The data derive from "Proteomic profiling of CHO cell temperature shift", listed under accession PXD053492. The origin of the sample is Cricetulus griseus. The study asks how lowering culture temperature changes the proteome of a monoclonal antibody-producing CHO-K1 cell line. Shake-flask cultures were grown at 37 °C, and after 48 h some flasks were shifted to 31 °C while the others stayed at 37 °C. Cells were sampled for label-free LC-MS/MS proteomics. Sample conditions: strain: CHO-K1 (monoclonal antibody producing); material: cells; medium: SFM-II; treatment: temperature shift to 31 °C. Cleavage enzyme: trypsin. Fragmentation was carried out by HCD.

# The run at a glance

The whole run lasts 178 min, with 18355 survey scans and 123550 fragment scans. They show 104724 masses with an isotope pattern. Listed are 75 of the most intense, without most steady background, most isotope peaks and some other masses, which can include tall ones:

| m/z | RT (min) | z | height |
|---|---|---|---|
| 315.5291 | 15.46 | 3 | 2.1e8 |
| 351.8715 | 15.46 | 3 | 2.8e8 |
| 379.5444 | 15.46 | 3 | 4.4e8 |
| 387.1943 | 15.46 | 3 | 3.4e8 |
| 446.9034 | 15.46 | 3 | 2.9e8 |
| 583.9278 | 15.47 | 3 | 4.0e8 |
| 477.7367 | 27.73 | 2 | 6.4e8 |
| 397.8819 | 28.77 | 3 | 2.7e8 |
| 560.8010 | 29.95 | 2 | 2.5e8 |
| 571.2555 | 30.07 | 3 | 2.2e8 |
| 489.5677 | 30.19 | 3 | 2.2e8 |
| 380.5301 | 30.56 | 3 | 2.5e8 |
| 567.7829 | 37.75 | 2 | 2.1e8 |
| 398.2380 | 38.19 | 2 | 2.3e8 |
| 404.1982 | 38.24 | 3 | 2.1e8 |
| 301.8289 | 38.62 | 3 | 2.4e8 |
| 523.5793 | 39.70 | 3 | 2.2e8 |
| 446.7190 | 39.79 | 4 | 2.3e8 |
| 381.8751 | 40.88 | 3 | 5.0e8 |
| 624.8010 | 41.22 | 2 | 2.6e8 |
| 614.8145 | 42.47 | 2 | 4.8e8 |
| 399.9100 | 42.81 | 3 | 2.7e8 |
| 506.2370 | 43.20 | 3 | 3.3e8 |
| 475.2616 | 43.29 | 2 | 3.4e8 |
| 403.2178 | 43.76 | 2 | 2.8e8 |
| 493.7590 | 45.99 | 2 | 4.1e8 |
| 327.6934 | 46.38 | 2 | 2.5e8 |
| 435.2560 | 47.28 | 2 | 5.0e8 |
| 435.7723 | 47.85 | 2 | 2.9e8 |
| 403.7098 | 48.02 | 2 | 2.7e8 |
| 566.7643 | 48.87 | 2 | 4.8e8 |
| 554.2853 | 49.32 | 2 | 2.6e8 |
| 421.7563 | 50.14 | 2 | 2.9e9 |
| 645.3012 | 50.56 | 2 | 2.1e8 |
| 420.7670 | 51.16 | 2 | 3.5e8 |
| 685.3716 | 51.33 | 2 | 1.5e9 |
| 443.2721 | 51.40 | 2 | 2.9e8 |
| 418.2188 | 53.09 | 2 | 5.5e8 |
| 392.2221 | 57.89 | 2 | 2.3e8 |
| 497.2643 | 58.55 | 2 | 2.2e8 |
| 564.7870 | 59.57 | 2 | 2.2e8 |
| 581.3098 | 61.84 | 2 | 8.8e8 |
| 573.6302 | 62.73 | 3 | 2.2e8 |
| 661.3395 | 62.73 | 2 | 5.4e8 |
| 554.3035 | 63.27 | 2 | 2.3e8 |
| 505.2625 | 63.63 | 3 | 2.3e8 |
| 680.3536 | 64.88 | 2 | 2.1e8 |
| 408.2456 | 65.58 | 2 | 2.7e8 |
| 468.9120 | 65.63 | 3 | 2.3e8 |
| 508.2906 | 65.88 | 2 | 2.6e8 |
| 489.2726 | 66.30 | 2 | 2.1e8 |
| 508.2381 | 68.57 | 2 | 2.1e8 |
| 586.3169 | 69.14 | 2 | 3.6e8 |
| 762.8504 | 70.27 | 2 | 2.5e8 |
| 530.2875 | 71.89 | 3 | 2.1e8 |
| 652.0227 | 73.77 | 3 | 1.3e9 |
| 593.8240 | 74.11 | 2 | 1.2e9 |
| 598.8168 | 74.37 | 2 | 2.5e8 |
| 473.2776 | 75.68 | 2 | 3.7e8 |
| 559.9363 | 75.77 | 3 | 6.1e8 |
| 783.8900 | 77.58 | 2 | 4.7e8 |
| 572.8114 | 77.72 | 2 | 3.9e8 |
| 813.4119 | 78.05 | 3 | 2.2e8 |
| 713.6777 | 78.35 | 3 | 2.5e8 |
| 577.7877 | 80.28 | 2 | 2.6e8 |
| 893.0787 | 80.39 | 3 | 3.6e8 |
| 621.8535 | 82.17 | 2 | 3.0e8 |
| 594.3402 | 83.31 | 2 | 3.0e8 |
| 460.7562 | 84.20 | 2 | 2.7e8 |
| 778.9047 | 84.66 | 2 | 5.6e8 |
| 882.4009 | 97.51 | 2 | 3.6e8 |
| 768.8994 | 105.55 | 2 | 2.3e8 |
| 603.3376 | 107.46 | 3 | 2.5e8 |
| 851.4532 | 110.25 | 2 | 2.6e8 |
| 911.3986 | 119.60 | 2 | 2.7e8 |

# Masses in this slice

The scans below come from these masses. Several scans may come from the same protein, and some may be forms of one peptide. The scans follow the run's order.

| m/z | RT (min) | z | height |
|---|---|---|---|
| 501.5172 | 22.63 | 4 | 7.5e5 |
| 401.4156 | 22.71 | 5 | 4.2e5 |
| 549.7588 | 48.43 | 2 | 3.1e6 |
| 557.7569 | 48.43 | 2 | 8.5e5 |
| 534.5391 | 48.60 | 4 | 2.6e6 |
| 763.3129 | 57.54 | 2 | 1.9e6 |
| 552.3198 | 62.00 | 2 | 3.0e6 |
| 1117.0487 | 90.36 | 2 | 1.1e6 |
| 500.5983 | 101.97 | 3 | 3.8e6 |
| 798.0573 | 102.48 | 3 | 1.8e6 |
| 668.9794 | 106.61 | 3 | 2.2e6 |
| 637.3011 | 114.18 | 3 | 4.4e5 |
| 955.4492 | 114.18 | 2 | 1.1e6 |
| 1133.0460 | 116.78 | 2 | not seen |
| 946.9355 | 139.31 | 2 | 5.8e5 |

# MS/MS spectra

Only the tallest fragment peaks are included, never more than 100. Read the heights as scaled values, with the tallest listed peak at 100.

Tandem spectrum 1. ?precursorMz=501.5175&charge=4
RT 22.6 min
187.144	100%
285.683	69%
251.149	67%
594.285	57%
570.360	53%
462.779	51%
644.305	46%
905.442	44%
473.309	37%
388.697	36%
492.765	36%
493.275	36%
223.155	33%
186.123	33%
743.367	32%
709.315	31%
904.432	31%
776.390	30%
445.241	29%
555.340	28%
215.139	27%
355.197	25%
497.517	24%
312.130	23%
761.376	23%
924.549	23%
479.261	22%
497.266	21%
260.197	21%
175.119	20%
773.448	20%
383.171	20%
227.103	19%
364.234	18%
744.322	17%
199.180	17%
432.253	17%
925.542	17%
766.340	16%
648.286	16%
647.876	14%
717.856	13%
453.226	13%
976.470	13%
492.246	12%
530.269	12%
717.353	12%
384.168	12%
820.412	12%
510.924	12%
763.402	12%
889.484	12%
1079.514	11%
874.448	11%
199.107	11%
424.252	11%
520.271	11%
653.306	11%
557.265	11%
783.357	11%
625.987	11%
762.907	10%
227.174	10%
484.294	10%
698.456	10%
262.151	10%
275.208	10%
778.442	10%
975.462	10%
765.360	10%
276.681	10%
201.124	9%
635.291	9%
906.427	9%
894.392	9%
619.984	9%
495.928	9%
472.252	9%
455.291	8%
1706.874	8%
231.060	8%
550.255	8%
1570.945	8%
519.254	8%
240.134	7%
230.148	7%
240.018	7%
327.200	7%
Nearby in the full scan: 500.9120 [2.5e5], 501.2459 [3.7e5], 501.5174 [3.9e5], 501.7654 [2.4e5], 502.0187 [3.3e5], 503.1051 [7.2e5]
Peptide call: HLLDDDGQGKPEKPPTKK
Reliability: 99%
Peak identities: 285.683 y5++ | 251.149 b2 | 594.285 b5 | 570.360 y5 | 462.779 y8++ | 644.305 b12-H2O++ | 473.309 y4 | 223.155 a2 | 186.123 internal GK | 709.315 b6 | 555.340 y10++ | 355.197 internal KPE | 497.517 parent-NH3++++ M+1 | 924.549 y8 | 479.261 b4 | 497.266 parent-NH3++++ | 227.103 internal PE | 364.234 b3 | 199.180 internal LL-CO | 432.253 y12+++ | 766.340 b7 | 647.876 y12++ | 717.856 b13++ M+1 | 717.353 b13++ | 820.412 y15++ | 510.924 b14+++ | 763.402 y14++ M+1 | 1079.514 b10 | 199.107 internal PT | 424.252 internal KPPT | 653.306 b12++ | 762.907 y14++ | 227.174 internal LL | 698.456 y6 | 275.208 y2 | 276.681 y5-H2O++ | 894.392 b8 | 455.291 y4-H2O | 231.060 internal DD | 240.134 b4++ | 230.148 internal TK | 327.200 internal PTK

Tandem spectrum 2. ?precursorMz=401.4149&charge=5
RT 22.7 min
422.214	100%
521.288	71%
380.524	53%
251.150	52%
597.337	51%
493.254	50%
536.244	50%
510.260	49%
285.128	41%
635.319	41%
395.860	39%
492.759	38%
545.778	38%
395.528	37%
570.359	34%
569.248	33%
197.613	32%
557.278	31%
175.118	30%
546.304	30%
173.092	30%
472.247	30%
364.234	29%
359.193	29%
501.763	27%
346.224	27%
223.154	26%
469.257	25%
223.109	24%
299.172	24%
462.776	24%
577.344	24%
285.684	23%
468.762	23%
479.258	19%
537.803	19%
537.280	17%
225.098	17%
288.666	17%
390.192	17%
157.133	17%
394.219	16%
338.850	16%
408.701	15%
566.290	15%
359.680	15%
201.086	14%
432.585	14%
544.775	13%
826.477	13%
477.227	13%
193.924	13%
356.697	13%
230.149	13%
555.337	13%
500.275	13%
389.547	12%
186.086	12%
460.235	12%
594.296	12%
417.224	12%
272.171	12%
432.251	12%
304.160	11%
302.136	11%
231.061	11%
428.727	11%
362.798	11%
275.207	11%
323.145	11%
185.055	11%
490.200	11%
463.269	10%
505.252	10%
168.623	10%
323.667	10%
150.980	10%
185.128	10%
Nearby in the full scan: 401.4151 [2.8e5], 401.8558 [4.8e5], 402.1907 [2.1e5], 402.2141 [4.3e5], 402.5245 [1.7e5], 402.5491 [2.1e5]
The same neutral mass as scan 1, at another charge and at about the same time. The peaks in common include that scan's b4, b5, y2, y5, y5++, y8++, y10++ and y12+++.
Peptide call: HLLDDDGQGKPEKPPTKK
Reliability: 99%
Peak identities: 251.150 b2 | 570.359 y5 | 364.234 b3 | 346.224 b3-H2O | 223.154 a2 | 462.776 y8++ | 285.684 y5++ | 479.258 b4 | 566.290 a5 | 432.585 y12+++ M+1 | 555.337 y10++ | 594.296 b5 | 432.251 y12+++ | 275.207 y2

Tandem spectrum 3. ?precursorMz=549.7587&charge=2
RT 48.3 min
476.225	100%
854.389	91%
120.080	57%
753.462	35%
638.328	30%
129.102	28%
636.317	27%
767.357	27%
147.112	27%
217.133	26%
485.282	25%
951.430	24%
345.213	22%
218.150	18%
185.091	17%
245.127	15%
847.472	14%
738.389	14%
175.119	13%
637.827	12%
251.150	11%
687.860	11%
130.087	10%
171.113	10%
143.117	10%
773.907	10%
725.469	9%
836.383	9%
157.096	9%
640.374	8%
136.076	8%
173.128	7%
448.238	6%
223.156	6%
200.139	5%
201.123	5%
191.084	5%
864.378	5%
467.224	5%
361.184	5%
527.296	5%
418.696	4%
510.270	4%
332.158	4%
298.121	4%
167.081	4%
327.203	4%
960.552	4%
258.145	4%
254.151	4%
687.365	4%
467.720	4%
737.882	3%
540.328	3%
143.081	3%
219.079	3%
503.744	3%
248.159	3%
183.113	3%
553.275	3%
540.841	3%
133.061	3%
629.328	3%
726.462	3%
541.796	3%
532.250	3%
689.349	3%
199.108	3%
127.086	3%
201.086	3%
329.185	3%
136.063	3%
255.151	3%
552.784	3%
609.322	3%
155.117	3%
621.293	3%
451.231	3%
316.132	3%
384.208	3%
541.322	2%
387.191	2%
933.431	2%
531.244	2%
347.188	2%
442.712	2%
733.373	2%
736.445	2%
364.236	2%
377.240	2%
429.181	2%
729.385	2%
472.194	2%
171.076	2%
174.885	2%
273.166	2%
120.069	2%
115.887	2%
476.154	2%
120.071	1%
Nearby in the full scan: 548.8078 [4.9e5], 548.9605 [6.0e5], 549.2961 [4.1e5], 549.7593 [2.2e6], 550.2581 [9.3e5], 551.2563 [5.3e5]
Peptide call: FPSMSTTEAK
Reliability: 99%
Peak identities: 476.225 y9++ | 854.389 y8 | 120.080 imm(F) | 129.102 y1-H2O | 636.317 y6 | 767.357 y7 | 147.112 y1 | 217.133 a2 | 218.150 y2 | 185.091 internal PS | 245.127 b2 | 130.087 y1-NH3 | 836.383 y8-H2O | 157.096 internal PS-CO | 448.238 y4 | 200.139 y2-H2O | 201.123 y2-NH3 | 191.084 internal SM-CO | 418.696 y8-H2O++ | 332.158 b3 | 298.121 internal PSM-H2O | 167.081 internal PS-H2O | 219.079 internal SM | 201.086 internal EA | 316.132 internal PSM | 933.431 y9-H2O | 347.188 y3

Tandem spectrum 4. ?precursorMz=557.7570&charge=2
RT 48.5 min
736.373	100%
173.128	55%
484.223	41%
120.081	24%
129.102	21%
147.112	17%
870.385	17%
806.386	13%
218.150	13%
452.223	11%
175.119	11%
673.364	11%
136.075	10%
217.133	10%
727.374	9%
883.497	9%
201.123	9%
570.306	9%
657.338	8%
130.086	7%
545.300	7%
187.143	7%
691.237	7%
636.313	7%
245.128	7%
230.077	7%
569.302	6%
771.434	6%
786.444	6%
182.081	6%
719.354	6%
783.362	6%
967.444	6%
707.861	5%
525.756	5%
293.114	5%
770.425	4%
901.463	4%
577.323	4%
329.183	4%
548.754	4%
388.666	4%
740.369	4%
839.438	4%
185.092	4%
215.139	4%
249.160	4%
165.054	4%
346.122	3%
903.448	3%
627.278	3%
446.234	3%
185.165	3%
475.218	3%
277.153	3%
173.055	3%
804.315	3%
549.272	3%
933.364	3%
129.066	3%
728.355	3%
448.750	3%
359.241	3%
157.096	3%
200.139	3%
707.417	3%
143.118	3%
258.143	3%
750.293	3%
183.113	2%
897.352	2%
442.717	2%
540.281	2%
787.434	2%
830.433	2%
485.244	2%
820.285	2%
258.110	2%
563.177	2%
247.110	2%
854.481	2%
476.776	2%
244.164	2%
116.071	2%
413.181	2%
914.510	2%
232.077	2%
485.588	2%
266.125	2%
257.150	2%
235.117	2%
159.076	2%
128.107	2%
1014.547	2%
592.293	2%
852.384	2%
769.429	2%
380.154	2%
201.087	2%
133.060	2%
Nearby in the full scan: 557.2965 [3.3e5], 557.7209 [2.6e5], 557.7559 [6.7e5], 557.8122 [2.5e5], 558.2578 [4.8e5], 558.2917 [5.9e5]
Compared with scan 3, the neutral mass is about 16.00 Da heavier. Shared peaks include that scan's b2, y1, y2 and y6. Moved by the same mass, divided by the ion's charge: that scan's y7 to 783.362, y8 to 870.385, y9++ to 484.223.
Peptide call: FPSM(ox)STTEAK
Reliability: 99%
Peak identities: 484.223 y9++ | 120.081 imm(F) | 129.102 y1-H2O | 147.112 y1 | 870.385 y8 | 806.386 y8-CH4SO | 218.150 y2 | 452.223 y9-CH4SO++ | 217.133 a2 | 201.123 y2-NH3 | 130.086 y1-NH3 | 636.313 y6 | 245.128 b2 | 719.354 y7-CH4SO | 783.362 y7 | 967.444 y9 | 525.756 parent-CH4SO++ | 329.183 y3-H2O | 548.754 parent-H2O++ | 475.218 y9-H2O++ | 200.139 y2-H2O | 897.352 b8 | 852.384 y8-H2O
Likely also present: SIGTC(cam)NRPLGAGEALR [z=3] - 175.119 y1 | 258.143 b3 | 359.241 y3 | 545.300 y5 | 673.364 y7 | 786.444 y8 | 883.497 y9

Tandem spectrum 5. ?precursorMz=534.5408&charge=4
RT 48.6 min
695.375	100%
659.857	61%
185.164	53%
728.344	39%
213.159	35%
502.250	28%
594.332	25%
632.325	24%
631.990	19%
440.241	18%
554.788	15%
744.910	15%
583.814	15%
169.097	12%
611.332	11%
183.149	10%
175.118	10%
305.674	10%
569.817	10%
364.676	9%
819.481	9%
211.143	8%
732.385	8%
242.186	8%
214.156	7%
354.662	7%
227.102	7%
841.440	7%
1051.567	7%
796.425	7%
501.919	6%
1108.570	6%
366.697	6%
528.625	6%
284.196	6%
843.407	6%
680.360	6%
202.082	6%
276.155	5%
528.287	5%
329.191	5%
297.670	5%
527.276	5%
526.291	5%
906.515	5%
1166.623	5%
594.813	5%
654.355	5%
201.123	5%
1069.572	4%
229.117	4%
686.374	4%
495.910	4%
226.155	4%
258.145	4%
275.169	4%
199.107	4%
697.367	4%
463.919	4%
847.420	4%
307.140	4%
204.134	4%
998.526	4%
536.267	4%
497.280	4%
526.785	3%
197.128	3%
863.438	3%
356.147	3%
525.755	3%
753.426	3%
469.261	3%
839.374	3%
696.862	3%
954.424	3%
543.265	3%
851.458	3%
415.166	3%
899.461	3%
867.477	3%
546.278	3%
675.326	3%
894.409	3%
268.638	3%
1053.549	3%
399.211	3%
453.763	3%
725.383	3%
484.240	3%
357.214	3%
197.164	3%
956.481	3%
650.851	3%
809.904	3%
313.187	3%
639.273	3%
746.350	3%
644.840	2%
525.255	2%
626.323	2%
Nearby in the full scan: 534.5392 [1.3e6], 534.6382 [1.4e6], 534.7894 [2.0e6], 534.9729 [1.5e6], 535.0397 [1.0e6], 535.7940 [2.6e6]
Peptide call: LKPAMDKDGKPLLPEPEEK
Reliability: 99%
Peak identities: 728.344 y6 | 502.250 y4 | 632.325 y17+++ M+1 | 631.990 y17+++ | 364.676 y6++ | 242.186 b2 | 841.440 y7 | 1051.567 y9 | 276.155 y2 | 526.291 y9++ | 258.145 y2-H2O | 307.140 y5-H2O++ | 197.128 b4-NH3++ | 863.438 y15++ | 899.461 b8 | 484.240 y4-H2O | 956.481 b9
Likely also present: IVAPISDSPKPPPQR [z=3] - 175.118 y1 | 213.159 b2 | 284.196 b3 | 497.280 y4 | 594.332 y5 | 819.481 y7 | 906.515 y8 | 1108.570 y10

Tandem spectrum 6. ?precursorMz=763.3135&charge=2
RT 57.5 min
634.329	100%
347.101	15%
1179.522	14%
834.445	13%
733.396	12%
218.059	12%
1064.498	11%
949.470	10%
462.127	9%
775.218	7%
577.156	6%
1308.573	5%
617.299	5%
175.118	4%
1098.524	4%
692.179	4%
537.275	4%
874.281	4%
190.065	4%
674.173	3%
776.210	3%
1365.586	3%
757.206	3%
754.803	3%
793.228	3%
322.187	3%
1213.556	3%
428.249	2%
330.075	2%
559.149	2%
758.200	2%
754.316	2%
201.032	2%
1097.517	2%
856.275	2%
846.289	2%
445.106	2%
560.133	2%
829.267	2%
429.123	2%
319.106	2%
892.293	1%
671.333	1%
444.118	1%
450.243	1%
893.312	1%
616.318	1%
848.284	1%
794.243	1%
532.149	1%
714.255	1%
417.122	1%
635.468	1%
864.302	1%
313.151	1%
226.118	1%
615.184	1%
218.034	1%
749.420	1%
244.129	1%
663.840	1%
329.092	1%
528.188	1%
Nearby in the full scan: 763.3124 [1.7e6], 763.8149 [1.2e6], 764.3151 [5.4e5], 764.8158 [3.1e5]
Peptide call: C(cam)GEDDDTVPSQFR
Reliability: 99%
Peak identities: 634.329 y5 | 347.101 b3 | 1179.522 y10 | 834.445 y7 | 733.396 y6 | 218.059 b2 | 1064.498 y9 | 949.470 y8 | 462.127 b4 | 775.218 b7-H2O | 577.156 b5 | 1308.573 y11 | 617.299 y5-NH3 | 175.118 y1 | 692.179 b6 | 537.275 y4 | 874.281 b8-H2O | 190.065 a2 | 674.173 b6-H2O | 1365.586 y12 | 754.803 parent-NH3++ | 793.228 b7 | 322.187 y2 | 559.149 b5-H2O | 319.106 a3 | 892.293 b8 | 444.118 b4-H2O | 450.243 y3 | 616.318 y5-H2O | 417.122 internal GEDD | 864.302 a8 | 313.151 internal PSQ | 329.092 b3-H2O

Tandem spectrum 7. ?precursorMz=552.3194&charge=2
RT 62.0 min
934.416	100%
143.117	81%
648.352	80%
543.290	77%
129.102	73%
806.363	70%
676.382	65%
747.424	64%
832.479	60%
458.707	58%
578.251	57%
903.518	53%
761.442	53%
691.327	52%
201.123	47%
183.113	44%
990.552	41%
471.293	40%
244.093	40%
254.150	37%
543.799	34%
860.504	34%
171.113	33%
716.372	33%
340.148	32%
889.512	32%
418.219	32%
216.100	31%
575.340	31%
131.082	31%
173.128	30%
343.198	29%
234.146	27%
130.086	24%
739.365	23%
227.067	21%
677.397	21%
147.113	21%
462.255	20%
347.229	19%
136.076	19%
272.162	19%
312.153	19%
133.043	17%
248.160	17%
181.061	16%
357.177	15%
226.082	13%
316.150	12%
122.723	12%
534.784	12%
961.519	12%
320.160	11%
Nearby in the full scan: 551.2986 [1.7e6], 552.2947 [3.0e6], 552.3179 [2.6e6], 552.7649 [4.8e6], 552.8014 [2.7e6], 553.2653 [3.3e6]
Peptide call: LSAAISEVVSK
Reliability: 99%
Peak identities: 648.352 y6 | 129.102 y1-H2O | 832.479 y8 | 903.518 y9 | 761.442 y7 | 201.123 b2 | 183.113 b2-H2O | 990.552 y10 | 254.150 b3-H2O | 543.799 parent-NH3++ | 173.128 a2 | 343.198 b4 | 234.146 y2 | 130.086 y1-NH3 | 147.113 y1 | 272.162 b3 | 316.150 internal SEV
Likely also present: QDLATLDVTK [z=2] - 244.093 b2 | 248.160 y2 | 347.229 y3 | 357.177 b3 | 462.255 y4 | 575.340 y5 | 747.424 y7

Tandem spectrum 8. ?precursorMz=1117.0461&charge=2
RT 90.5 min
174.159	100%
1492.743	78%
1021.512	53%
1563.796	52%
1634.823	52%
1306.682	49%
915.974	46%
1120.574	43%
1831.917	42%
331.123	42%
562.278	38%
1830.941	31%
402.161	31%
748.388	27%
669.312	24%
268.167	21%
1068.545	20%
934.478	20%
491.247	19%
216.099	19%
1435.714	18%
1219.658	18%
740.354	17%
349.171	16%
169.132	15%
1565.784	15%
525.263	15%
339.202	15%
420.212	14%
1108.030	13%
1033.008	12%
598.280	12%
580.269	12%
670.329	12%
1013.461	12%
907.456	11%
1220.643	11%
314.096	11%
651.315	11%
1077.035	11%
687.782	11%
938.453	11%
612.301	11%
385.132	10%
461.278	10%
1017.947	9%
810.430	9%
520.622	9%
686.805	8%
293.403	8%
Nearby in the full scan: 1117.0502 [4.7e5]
Peptide call: SQDAPVAAGESVVSSVSVAAASDK at M+1
Reliability: 99%
Peak identities: 1492.743 y16 | 1021.512 y11 | 1563.796 y17 | 1634.823 y18 | 1306.682 y14 | 915.974 y20++ | 1120.574 y12 | 331.123 b3 | 562.278 y6 | 1830.941 y20 | 402.161 b4 | 748.388 y8 | 669.312 b7 | 268.167 internal APV | 934.478 y10 | 491.247 y5 | 216.099 b2 | 1435.714 y15 | 1219.658 y13 | 740.354 b8 | 349.171 y3 | 525.263 internal PVAAGE | 339.202 internal APVA | 420.212 y4 | 1108.030 parent-NH3++ | 598.280 b6 | 580.269 b6-H2O | 1013.461 b11 | 907.456 y20-NH3++ | 314.096 b3-NH3 | 651.315 b7-H2O | 385.132 b4-NH3

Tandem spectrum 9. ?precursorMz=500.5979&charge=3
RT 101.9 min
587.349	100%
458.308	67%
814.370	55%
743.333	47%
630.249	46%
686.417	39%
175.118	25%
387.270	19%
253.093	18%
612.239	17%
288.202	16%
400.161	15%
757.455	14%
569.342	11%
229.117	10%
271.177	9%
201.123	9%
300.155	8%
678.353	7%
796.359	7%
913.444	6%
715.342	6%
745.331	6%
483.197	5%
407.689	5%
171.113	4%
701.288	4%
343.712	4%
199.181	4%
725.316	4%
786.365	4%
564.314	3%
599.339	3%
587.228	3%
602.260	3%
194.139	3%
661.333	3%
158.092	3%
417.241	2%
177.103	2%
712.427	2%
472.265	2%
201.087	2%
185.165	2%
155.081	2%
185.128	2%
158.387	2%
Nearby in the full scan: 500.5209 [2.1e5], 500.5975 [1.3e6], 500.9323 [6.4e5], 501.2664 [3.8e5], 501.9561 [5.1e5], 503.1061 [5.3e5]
Peptide call: DHFTELAVEAVLR
Reliability: 99%
Peak identities: 587.349 y5 | 458.308 y4 | 814.370 b7 | 743.333 b6 | 630.249 b5 | 686.417 y6 | 175.118 y1 | 387.270 y3 | 253.093 b2 | 612.239 b5-H2O | 288.202 y2 | 400.161 b3 | 757.455 y7 | 569.342 y5-H2O | 229.117 internal VE | 271.177 y2-NH3 | 201.123 internal VE-CO | 300.155 internal AVE | 796.359 b7-H2O | 913.444 b8 | 715.342 a6 | 483.197 b4-H2O | 407.689 b7++ | 171.113 internal AV | 343.712 y6++ | 602.260 a5 | 194.139 y3++ | 158.092 y1-NH3 | 201.087 internal EA | 185.128 internal LA

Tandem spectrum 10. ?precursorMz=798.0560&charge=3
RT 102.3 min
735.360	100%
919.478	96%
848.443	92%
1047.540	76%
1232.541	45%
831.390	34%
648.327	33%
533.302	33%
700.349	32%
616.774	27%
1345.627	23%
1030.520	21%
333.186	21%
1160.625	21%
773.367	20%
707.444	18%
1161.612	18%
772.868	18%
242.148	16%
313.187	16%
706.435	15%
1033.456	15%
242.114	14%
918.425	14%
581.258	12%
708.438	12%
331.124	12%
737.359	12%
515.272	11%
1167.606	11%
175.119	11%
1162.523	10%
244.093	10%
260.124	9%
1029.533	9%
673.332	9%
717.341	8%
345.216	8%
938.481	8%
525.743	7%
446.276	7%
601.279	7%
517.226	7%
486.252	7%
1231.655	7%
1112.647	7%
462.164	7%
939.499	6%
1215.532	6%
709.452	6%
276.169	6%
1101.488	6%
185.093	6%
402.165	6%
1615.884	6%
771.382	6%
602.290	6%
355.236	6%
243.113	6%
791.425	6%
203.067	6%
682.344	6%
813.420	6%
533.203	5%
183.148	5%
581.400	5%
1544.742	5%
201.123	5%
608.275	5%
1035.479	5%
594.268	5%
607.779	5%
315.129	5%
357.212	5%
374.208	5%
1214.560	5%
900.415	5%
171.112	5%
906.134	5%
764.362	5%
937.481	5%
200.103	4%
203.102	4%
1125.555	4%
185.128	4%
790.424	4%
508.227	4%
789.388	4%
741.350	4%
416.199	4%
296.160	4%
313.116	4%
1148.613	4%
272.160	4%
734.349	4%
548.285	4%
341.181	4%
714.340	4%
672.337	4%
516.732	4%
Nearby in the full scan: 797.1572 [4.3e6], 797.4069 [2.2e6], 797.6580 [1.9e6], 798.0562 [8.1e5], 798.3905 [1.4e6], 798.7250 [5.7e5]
Peptide call: KVEEDVMSDQALQALSDSLGTR
Reliability: 99%
Peak identities: 735.360 y7 | 919.478 y9 | 848.443 y8 | 1047.540 y10 | 1232.541 b11 | 831.390 b7 | 648.327 y6 | 533.302 y5 | 700.349 b6 | 616.774 b11++ | 1345.627 b12 | 1030.520 y10-NH3 | 333.186 y3 | 1160.625 y11 | 773.367 b14++ M+1 | 772.868 b14++ | 242.148 internal LQ | 313.187 internal QAL | 1033.456 b9 | 918.425 b8 | 581.258 b10++ | 331.124 internal SDQ | 515.272 y10-H2O++ | 175.119 y1 | 244.093 internal DQ | 1029.533 y10-H2O | 717.341 y7-H2O | 446.276 y4 | 601.279 b5 | 517.226 b9++ | 486.252 b4 | 1231.655 y12 | 462.164 internal MSDQ | 1215.532 b11-NH3 | 276.169 y2 | 203.067 internal SD | 682.344 b6-H2O | 1544.742 b14 | 201.123 internal LS | 608.275 b11-H2O++ M+1 | 607.779 b11-H2O++ | 315.129 internal DQA | 357.212 b3 | 900.415 b8-H2O | 171.112 internal LG | 764.362 b14-NH3++ | 200.103 internal QA | 185.128 internal AL | 508.227 b9-H2O++ | 416.199 b7++ | 313.116 internal SDQ-H2O | 272.160 internal ALS

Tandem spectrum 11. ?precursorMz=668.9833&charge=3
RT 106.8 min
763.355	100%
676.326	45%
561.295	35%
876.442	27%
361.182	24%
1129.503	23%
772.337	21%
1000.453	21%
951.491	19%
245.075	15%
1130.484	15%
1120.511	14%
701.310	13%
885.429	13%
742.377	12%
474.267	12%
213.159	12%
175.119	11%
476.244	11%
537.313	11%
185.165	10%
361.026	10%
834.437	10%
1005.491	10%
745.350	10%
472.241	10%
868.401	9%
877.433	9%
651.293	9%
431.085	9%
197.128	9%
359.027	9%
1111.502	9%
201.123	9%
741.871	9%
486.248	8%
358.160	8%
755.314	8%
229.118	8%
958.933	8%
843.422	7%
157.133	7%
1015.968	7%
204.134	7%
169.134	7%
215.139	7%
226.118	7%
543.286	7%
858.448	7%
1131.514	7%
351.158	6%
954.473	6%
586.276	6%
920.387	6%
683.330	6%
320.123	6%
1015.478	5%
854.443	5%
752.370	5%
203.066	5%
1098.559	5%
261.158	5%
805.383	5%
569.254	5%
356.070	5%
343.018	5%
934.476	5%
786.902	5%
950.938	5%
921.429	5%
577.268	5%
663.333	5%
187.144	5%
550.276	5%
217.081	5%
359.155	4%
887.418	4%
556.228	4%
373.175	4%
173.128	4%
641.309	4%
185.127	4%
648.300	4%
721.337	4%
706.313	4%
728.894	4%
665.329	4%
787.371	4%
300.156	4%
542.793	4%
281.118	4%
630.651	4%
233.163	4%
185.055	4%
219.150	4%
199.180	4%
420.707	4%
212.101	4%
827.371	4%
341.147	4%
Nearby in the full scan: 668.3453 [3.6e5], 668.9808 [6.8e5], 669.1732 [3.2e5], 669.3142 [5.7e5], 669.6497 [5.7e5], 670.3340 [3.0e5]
Peptide call: DKDLNDALDELSDSLGER
Reliability: 99%
Peak identities: 763.355 y7 | 676.326 y6 | 561.295 y5 | 876.442 y8 | 361.182 y3 | 1129.503 b10 | 772.337 b7 | 1000.453 b9 | 245.075 internal DE | 1120.511 y10 | 701.310 b6 | 885.429 b8 | 474.267 y4 | 175.119 y1 | 1005.491 y9 | 745.350 y7-H2O | 472.241 b4 | 868.401 b8-NH3 | 1111.502 b10-H2O | 201.123 internal LS | 358.160 internal LDE | 755.314 b7-NH3 | 229.118 internal DL | 157.133 internal AL-CO | 226.118 b2-H2O | 543.286 y5-H2O | 351.158 b6++ | 586.276 b5 | 203.066 internal SD | 569.254 b5-NH3 | 217.081 internal DE-CO | 359.155 b3 | 373.175 y7-H2O++ | 173.128 internal LS-CO | 185.127 internal AL | 300.156 internal DAL | 185.055 internal SD-H2O | 341.147 b3-H2O

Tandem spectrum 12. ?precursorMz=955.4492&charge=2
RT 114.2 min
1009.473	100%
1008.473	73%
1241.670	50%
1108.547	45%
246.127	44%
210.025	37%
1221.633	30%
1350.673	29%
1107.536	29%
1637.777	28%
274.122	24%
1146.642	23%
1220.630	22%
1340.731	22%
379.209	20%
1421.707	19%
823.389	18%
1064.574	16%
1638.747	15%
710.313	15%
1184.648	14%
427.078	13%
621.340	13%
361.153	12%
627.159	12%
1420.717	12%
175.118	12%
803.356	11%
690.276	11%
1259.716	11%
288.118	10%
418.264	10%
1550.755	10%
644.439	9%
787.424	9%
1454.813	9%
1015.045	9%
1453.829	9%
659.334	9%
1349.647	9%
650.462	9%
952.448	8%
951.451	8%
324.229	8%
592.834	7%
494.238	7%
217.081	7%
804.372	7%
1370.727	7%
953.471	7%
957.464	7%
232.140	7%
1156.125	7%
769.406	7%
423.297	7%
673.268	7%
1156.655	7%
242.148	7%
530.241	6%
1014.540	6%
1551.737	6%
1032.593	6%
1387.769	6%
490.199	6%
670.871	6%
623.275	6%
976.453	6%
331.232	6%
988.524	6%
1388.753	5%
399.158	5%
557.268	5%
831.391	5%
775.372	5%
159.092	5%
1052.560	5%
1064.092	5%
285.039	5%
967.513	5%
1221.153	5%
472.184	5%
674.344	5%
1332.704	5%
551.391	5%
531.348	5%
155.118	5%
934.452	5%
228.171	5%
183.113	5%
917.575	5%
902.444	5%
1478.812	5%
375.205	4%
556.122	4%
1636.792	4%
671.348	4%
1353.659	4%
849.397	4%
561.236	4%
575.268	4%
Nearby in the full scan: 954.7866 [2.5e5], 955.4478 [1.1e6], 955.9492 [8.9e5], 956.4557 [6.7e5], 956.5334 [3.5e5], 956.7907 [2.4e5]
Peptide call: C(cam)LSEAELVGQLSEDFGR
Reliability: 99%
Peak identities: 1008.473 y9 | 246.127 a2 | 1221.633 y11 M+1 | 1107.536 y10 | 274.122 b2 | 1220.630 y11 | 379.209 y3 | 823.389 y7 | 710.313 y6 | 361.153 b3 | 1420.717 y13 | 175.118 y1 | 803.356 b7 | 690.276 b6 | 288.118 internal SEA | 1349.647 y12 | 952.448 y8 M+1 | 951.451 y8 | 494.238 y4 | 232.140 y2 | 490.199 b4 | 623.275 y5 | 775.372 y14++ | 472.184 b4-H2O | 902.444 b8 | 1636.792 y15 | 561.236 b5
Likely also present: KVPILVAQEGDSLQQLNDSSVIISALK [z=3] - 228.171 b2 | 331.232 y3 | 418.264 y4 | 531.348 y5 | 551.391 b5 | 650.462 b6 | 1032.593 y10 | 1146.642 y11 | 1259.716 y12 | 1387.769 y13 | 1478.812 b14

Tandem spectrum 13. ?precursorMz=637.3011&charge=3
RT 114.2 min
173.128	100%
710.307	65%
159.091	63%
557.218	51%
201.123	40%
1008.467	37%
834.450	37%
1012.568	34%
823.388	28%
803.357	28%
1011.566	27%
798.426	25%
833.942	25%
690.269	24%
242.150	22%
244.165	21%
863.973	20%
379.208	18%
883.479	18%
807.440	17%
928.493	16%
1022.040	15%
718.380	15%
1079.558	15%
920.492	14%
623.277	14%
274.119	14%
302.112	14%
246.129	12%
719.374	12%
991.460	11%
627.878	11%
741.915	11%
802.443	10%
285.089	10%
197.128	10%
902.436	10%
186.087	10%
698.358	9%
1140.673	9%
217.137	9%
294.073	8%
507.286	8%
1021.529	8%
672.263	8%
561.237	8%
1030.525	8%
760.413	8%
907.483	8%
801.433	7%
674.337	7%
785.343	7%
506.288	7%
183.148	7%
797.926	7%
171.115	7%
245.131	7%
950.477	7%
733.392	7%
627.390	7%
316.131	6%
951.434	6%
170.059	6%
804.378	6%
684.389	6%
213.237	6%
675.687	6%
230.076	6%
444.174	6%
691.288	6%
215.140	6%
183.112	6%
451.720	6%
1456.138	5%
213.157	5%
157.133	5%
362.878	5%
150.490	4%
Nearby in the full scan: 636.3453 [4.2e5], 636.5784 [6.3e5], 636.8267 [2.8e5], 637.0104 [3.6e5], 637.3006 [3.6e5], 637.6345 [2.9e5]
Same neutral mass as scan 12, in a different charge state and at about the same time. The peaks in common include scan 12's b7, b8, y3, y5, y6, y7, y8 and y9.
Peptide call: C(cam)LSEAELVGQLSEDFGR
Reliability: 99%
Peak identities: 710.307 y6 | 1008.467 y9 | 823.388 y7 | 803.357 b7 | 690.269 b6 | 379.208 y3 | 623.277 y5 | 274.119 b2 | 246.129 a2 | 991.460 y9-NH3 | 902.436 b8 | 672.263 b6-H2O | 561.237 b5 | 785.343 b7-H2O | 951.434 y8

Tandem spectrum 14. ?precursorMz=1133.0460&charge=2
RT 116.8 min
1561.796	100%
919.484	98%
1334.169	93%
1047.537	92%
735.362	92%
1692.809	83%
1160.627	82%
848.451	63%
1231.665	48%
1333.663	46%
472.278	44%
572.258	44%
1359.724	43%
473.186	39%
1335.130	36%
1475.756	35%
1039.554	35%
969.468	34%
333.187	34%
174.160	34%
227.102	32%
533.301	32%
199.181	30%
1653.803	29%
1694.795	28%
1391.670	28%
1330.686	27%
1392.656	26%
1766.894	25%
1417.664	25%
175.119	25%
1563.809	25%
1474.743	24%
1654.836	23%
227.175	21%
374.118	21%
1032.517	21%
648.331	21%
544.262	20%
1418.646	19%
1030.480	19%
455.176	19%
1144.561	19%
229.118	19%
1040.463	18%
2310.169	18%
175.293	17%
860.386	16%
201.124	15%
Peptide call: VEEDVMSDQALQALSDSLGTR at M+1
Reliability: 90%
Peak identities: 1561.796 y15 | 919.484 y9 | 1047.537 y10 | 735.362 y7 | 1692.809 y16 | 1160.627 y11 | 848.451 y8 | 1231.665 y12 | 572.258 b5 | 1359.724 y13 | 473.186 b4 | 1475.756 y14 M+1 | 333.187 y3 | 533.301 y5 | 175.119 y1 | 1474.743 y14 | 374.118 internal EED | 648.331 y6 | 544.262 a5 | 455.176 b4-H2O | 229.118 b2 | 201.124 a2

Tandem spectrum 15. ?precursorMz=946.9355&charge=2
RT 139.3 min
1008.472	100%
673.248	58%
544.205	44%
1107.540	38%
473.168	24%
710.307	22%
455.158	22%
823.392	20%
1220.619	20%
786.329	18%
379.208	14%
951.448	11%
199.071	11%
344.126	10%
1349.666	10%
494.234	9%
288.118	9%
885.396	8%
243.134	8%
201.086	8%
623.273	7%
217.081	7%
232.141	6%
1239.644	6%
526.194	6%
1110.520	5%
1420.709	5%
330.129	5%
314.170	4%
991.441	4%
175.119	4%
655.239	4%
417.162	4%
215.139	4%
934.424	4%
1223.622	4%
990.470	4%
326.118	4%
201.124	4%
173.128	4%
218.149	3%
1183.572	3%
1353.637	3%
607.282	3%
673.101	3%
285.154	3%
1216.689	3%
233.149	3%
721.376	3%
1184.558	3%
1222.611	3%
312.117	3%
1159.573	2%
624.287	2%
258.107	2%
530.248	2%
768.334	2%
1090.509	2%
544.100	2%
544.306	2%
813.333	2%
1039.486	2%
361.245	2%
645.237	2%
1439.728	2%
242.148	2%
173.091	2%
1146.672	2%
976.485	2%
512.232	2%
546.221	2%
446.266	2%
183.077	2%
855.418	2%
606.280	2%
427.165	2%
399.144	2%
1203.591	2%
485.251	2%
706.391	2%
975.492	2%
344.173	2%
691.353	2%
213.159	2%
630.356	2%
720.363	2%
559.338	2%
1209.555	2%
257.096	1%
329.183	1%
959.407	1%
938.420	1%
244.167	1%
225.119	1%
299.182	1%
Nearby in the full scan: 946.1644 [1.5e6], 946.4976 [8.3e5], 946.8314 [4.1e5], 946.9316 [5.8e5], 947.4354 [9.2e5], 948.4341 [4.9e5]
Compared with scan 13, this peptide measures about 17.03 Da lighter. The peaks in common include scan 13's y3, y5, y6, y7, y8 and y9. Shifted by that mass: scan 13's b2 to 257.096, b5 to 544.205, b6 to 673.248, b7 to 786.329, b8 to 885.396.
Peptide call: C(pyrocam)LSEAELVGQLSEDFGR
Reliability: 75%
Alternative assignments: something unlisted (prob. 25%)
Peak identities: 1008.472 y9 | 673.248 b6 | 544.205 b5 | 1107.540 y10 | 473.168 b4 | 710.307 y6 | 455.158 b4-H2O | 823.392 y7 | 1220.619 y11 | 786.329 b7 | 379.208 y3 | 951.448 y8 | 199.071 internal SE-H2O | 344.126 b3 | 1349.666 y12 | 494.234 y4 | 288.118 internal SEA | 885.396 b8 | 243.134 internal EL | 201.086 internal EA | 623.273 y5 | 217.081 internal SE | 232.141 y2 | 526.194 b5-H2O | 1420.709 y13 | 330.129 internal EAE | 314.170 internal AEL | 991.441 y9-NH3 | 175.119 y1 | 655.239 b6-H2O | 417.162 internal SEAE | 215.139 internal EL-CO | 934.424 y8-NH3 | 990.470 y9-H2O | 326.118 b3-H2O | 201.124 internal LS | 173.128 internal LS-CO | 1183.572 b11 | 285.154 internal VGQ | 312.117 internal EAE-H2O | 1090.509 y10-NH3 | 242.148 internal QL | 173.091 internal EA-CO | 183.077 internal EA-H2O | 1203.591 y11-NH3 | 213.159 internal LV | 257.096 b2 | 329.183 internal QLS | 938.420 parent-NH3++

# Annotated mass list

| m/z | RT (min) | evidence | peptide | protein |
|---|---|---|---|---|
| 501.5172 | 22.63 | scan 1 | HLLDDDGQGKPEKPPTKK | Cast |
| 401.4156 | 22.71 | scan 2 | HLLDDDGQGKPEKPPTKK | Cast |
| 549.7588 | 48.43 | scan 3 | FPSMSTTEAK | Cast |
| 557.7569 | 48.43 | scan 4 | FPSM(ox)STTEAK | Cast |
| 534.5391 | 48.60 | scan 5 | LKPAMDKDGKPLLPEPEEK | Cast |
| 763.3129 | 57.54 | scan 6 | C(cam)GEDDDTVPSQFR | Cast |
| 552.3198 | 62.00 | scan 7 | LSAAISEVVSK | Cast |
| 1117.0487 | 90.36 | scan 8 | SQDAPVAAGESVVSSVSVAAASDK at M+1 | Cast |
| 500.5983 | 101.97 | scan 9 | DHFTELAVEAVLR | Cct2 |
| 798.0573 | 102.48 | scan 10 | KVEEDVMSDQALQALSDSLGTR | Cast |
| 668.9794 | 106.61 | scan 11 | DKDLNDALDELSDSLGER | Cast |
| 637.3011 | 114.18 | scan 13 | C(cam)LSEAELVGQLSEDFGR | Cast |
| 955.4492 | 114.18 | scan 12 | C(cam)LSEAELVGQLSEDFGR | Cast |
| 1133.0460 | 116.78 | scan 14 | VEEDVMSDQALQALSDSLGTR at M+1 | Cast |
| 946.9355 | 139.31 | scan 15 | C(pyrocam)LSEAELVGQLSEDFGR (uncertain) | Cast, if the peptide is right |

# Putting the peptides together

- Scans 1, 2, 3, 4, 5, 6, 7, 8, 10, 11, 12, 13 and 14: 10 peptides of Calpastatin (Cast, A0A9J7FIS5). These scans cover residues 81-90, 184-207, 363-384, 411-442, 445-461, 617-627, 646-663 and 702-719 of its 791 residues. Scan 15 may belong here too.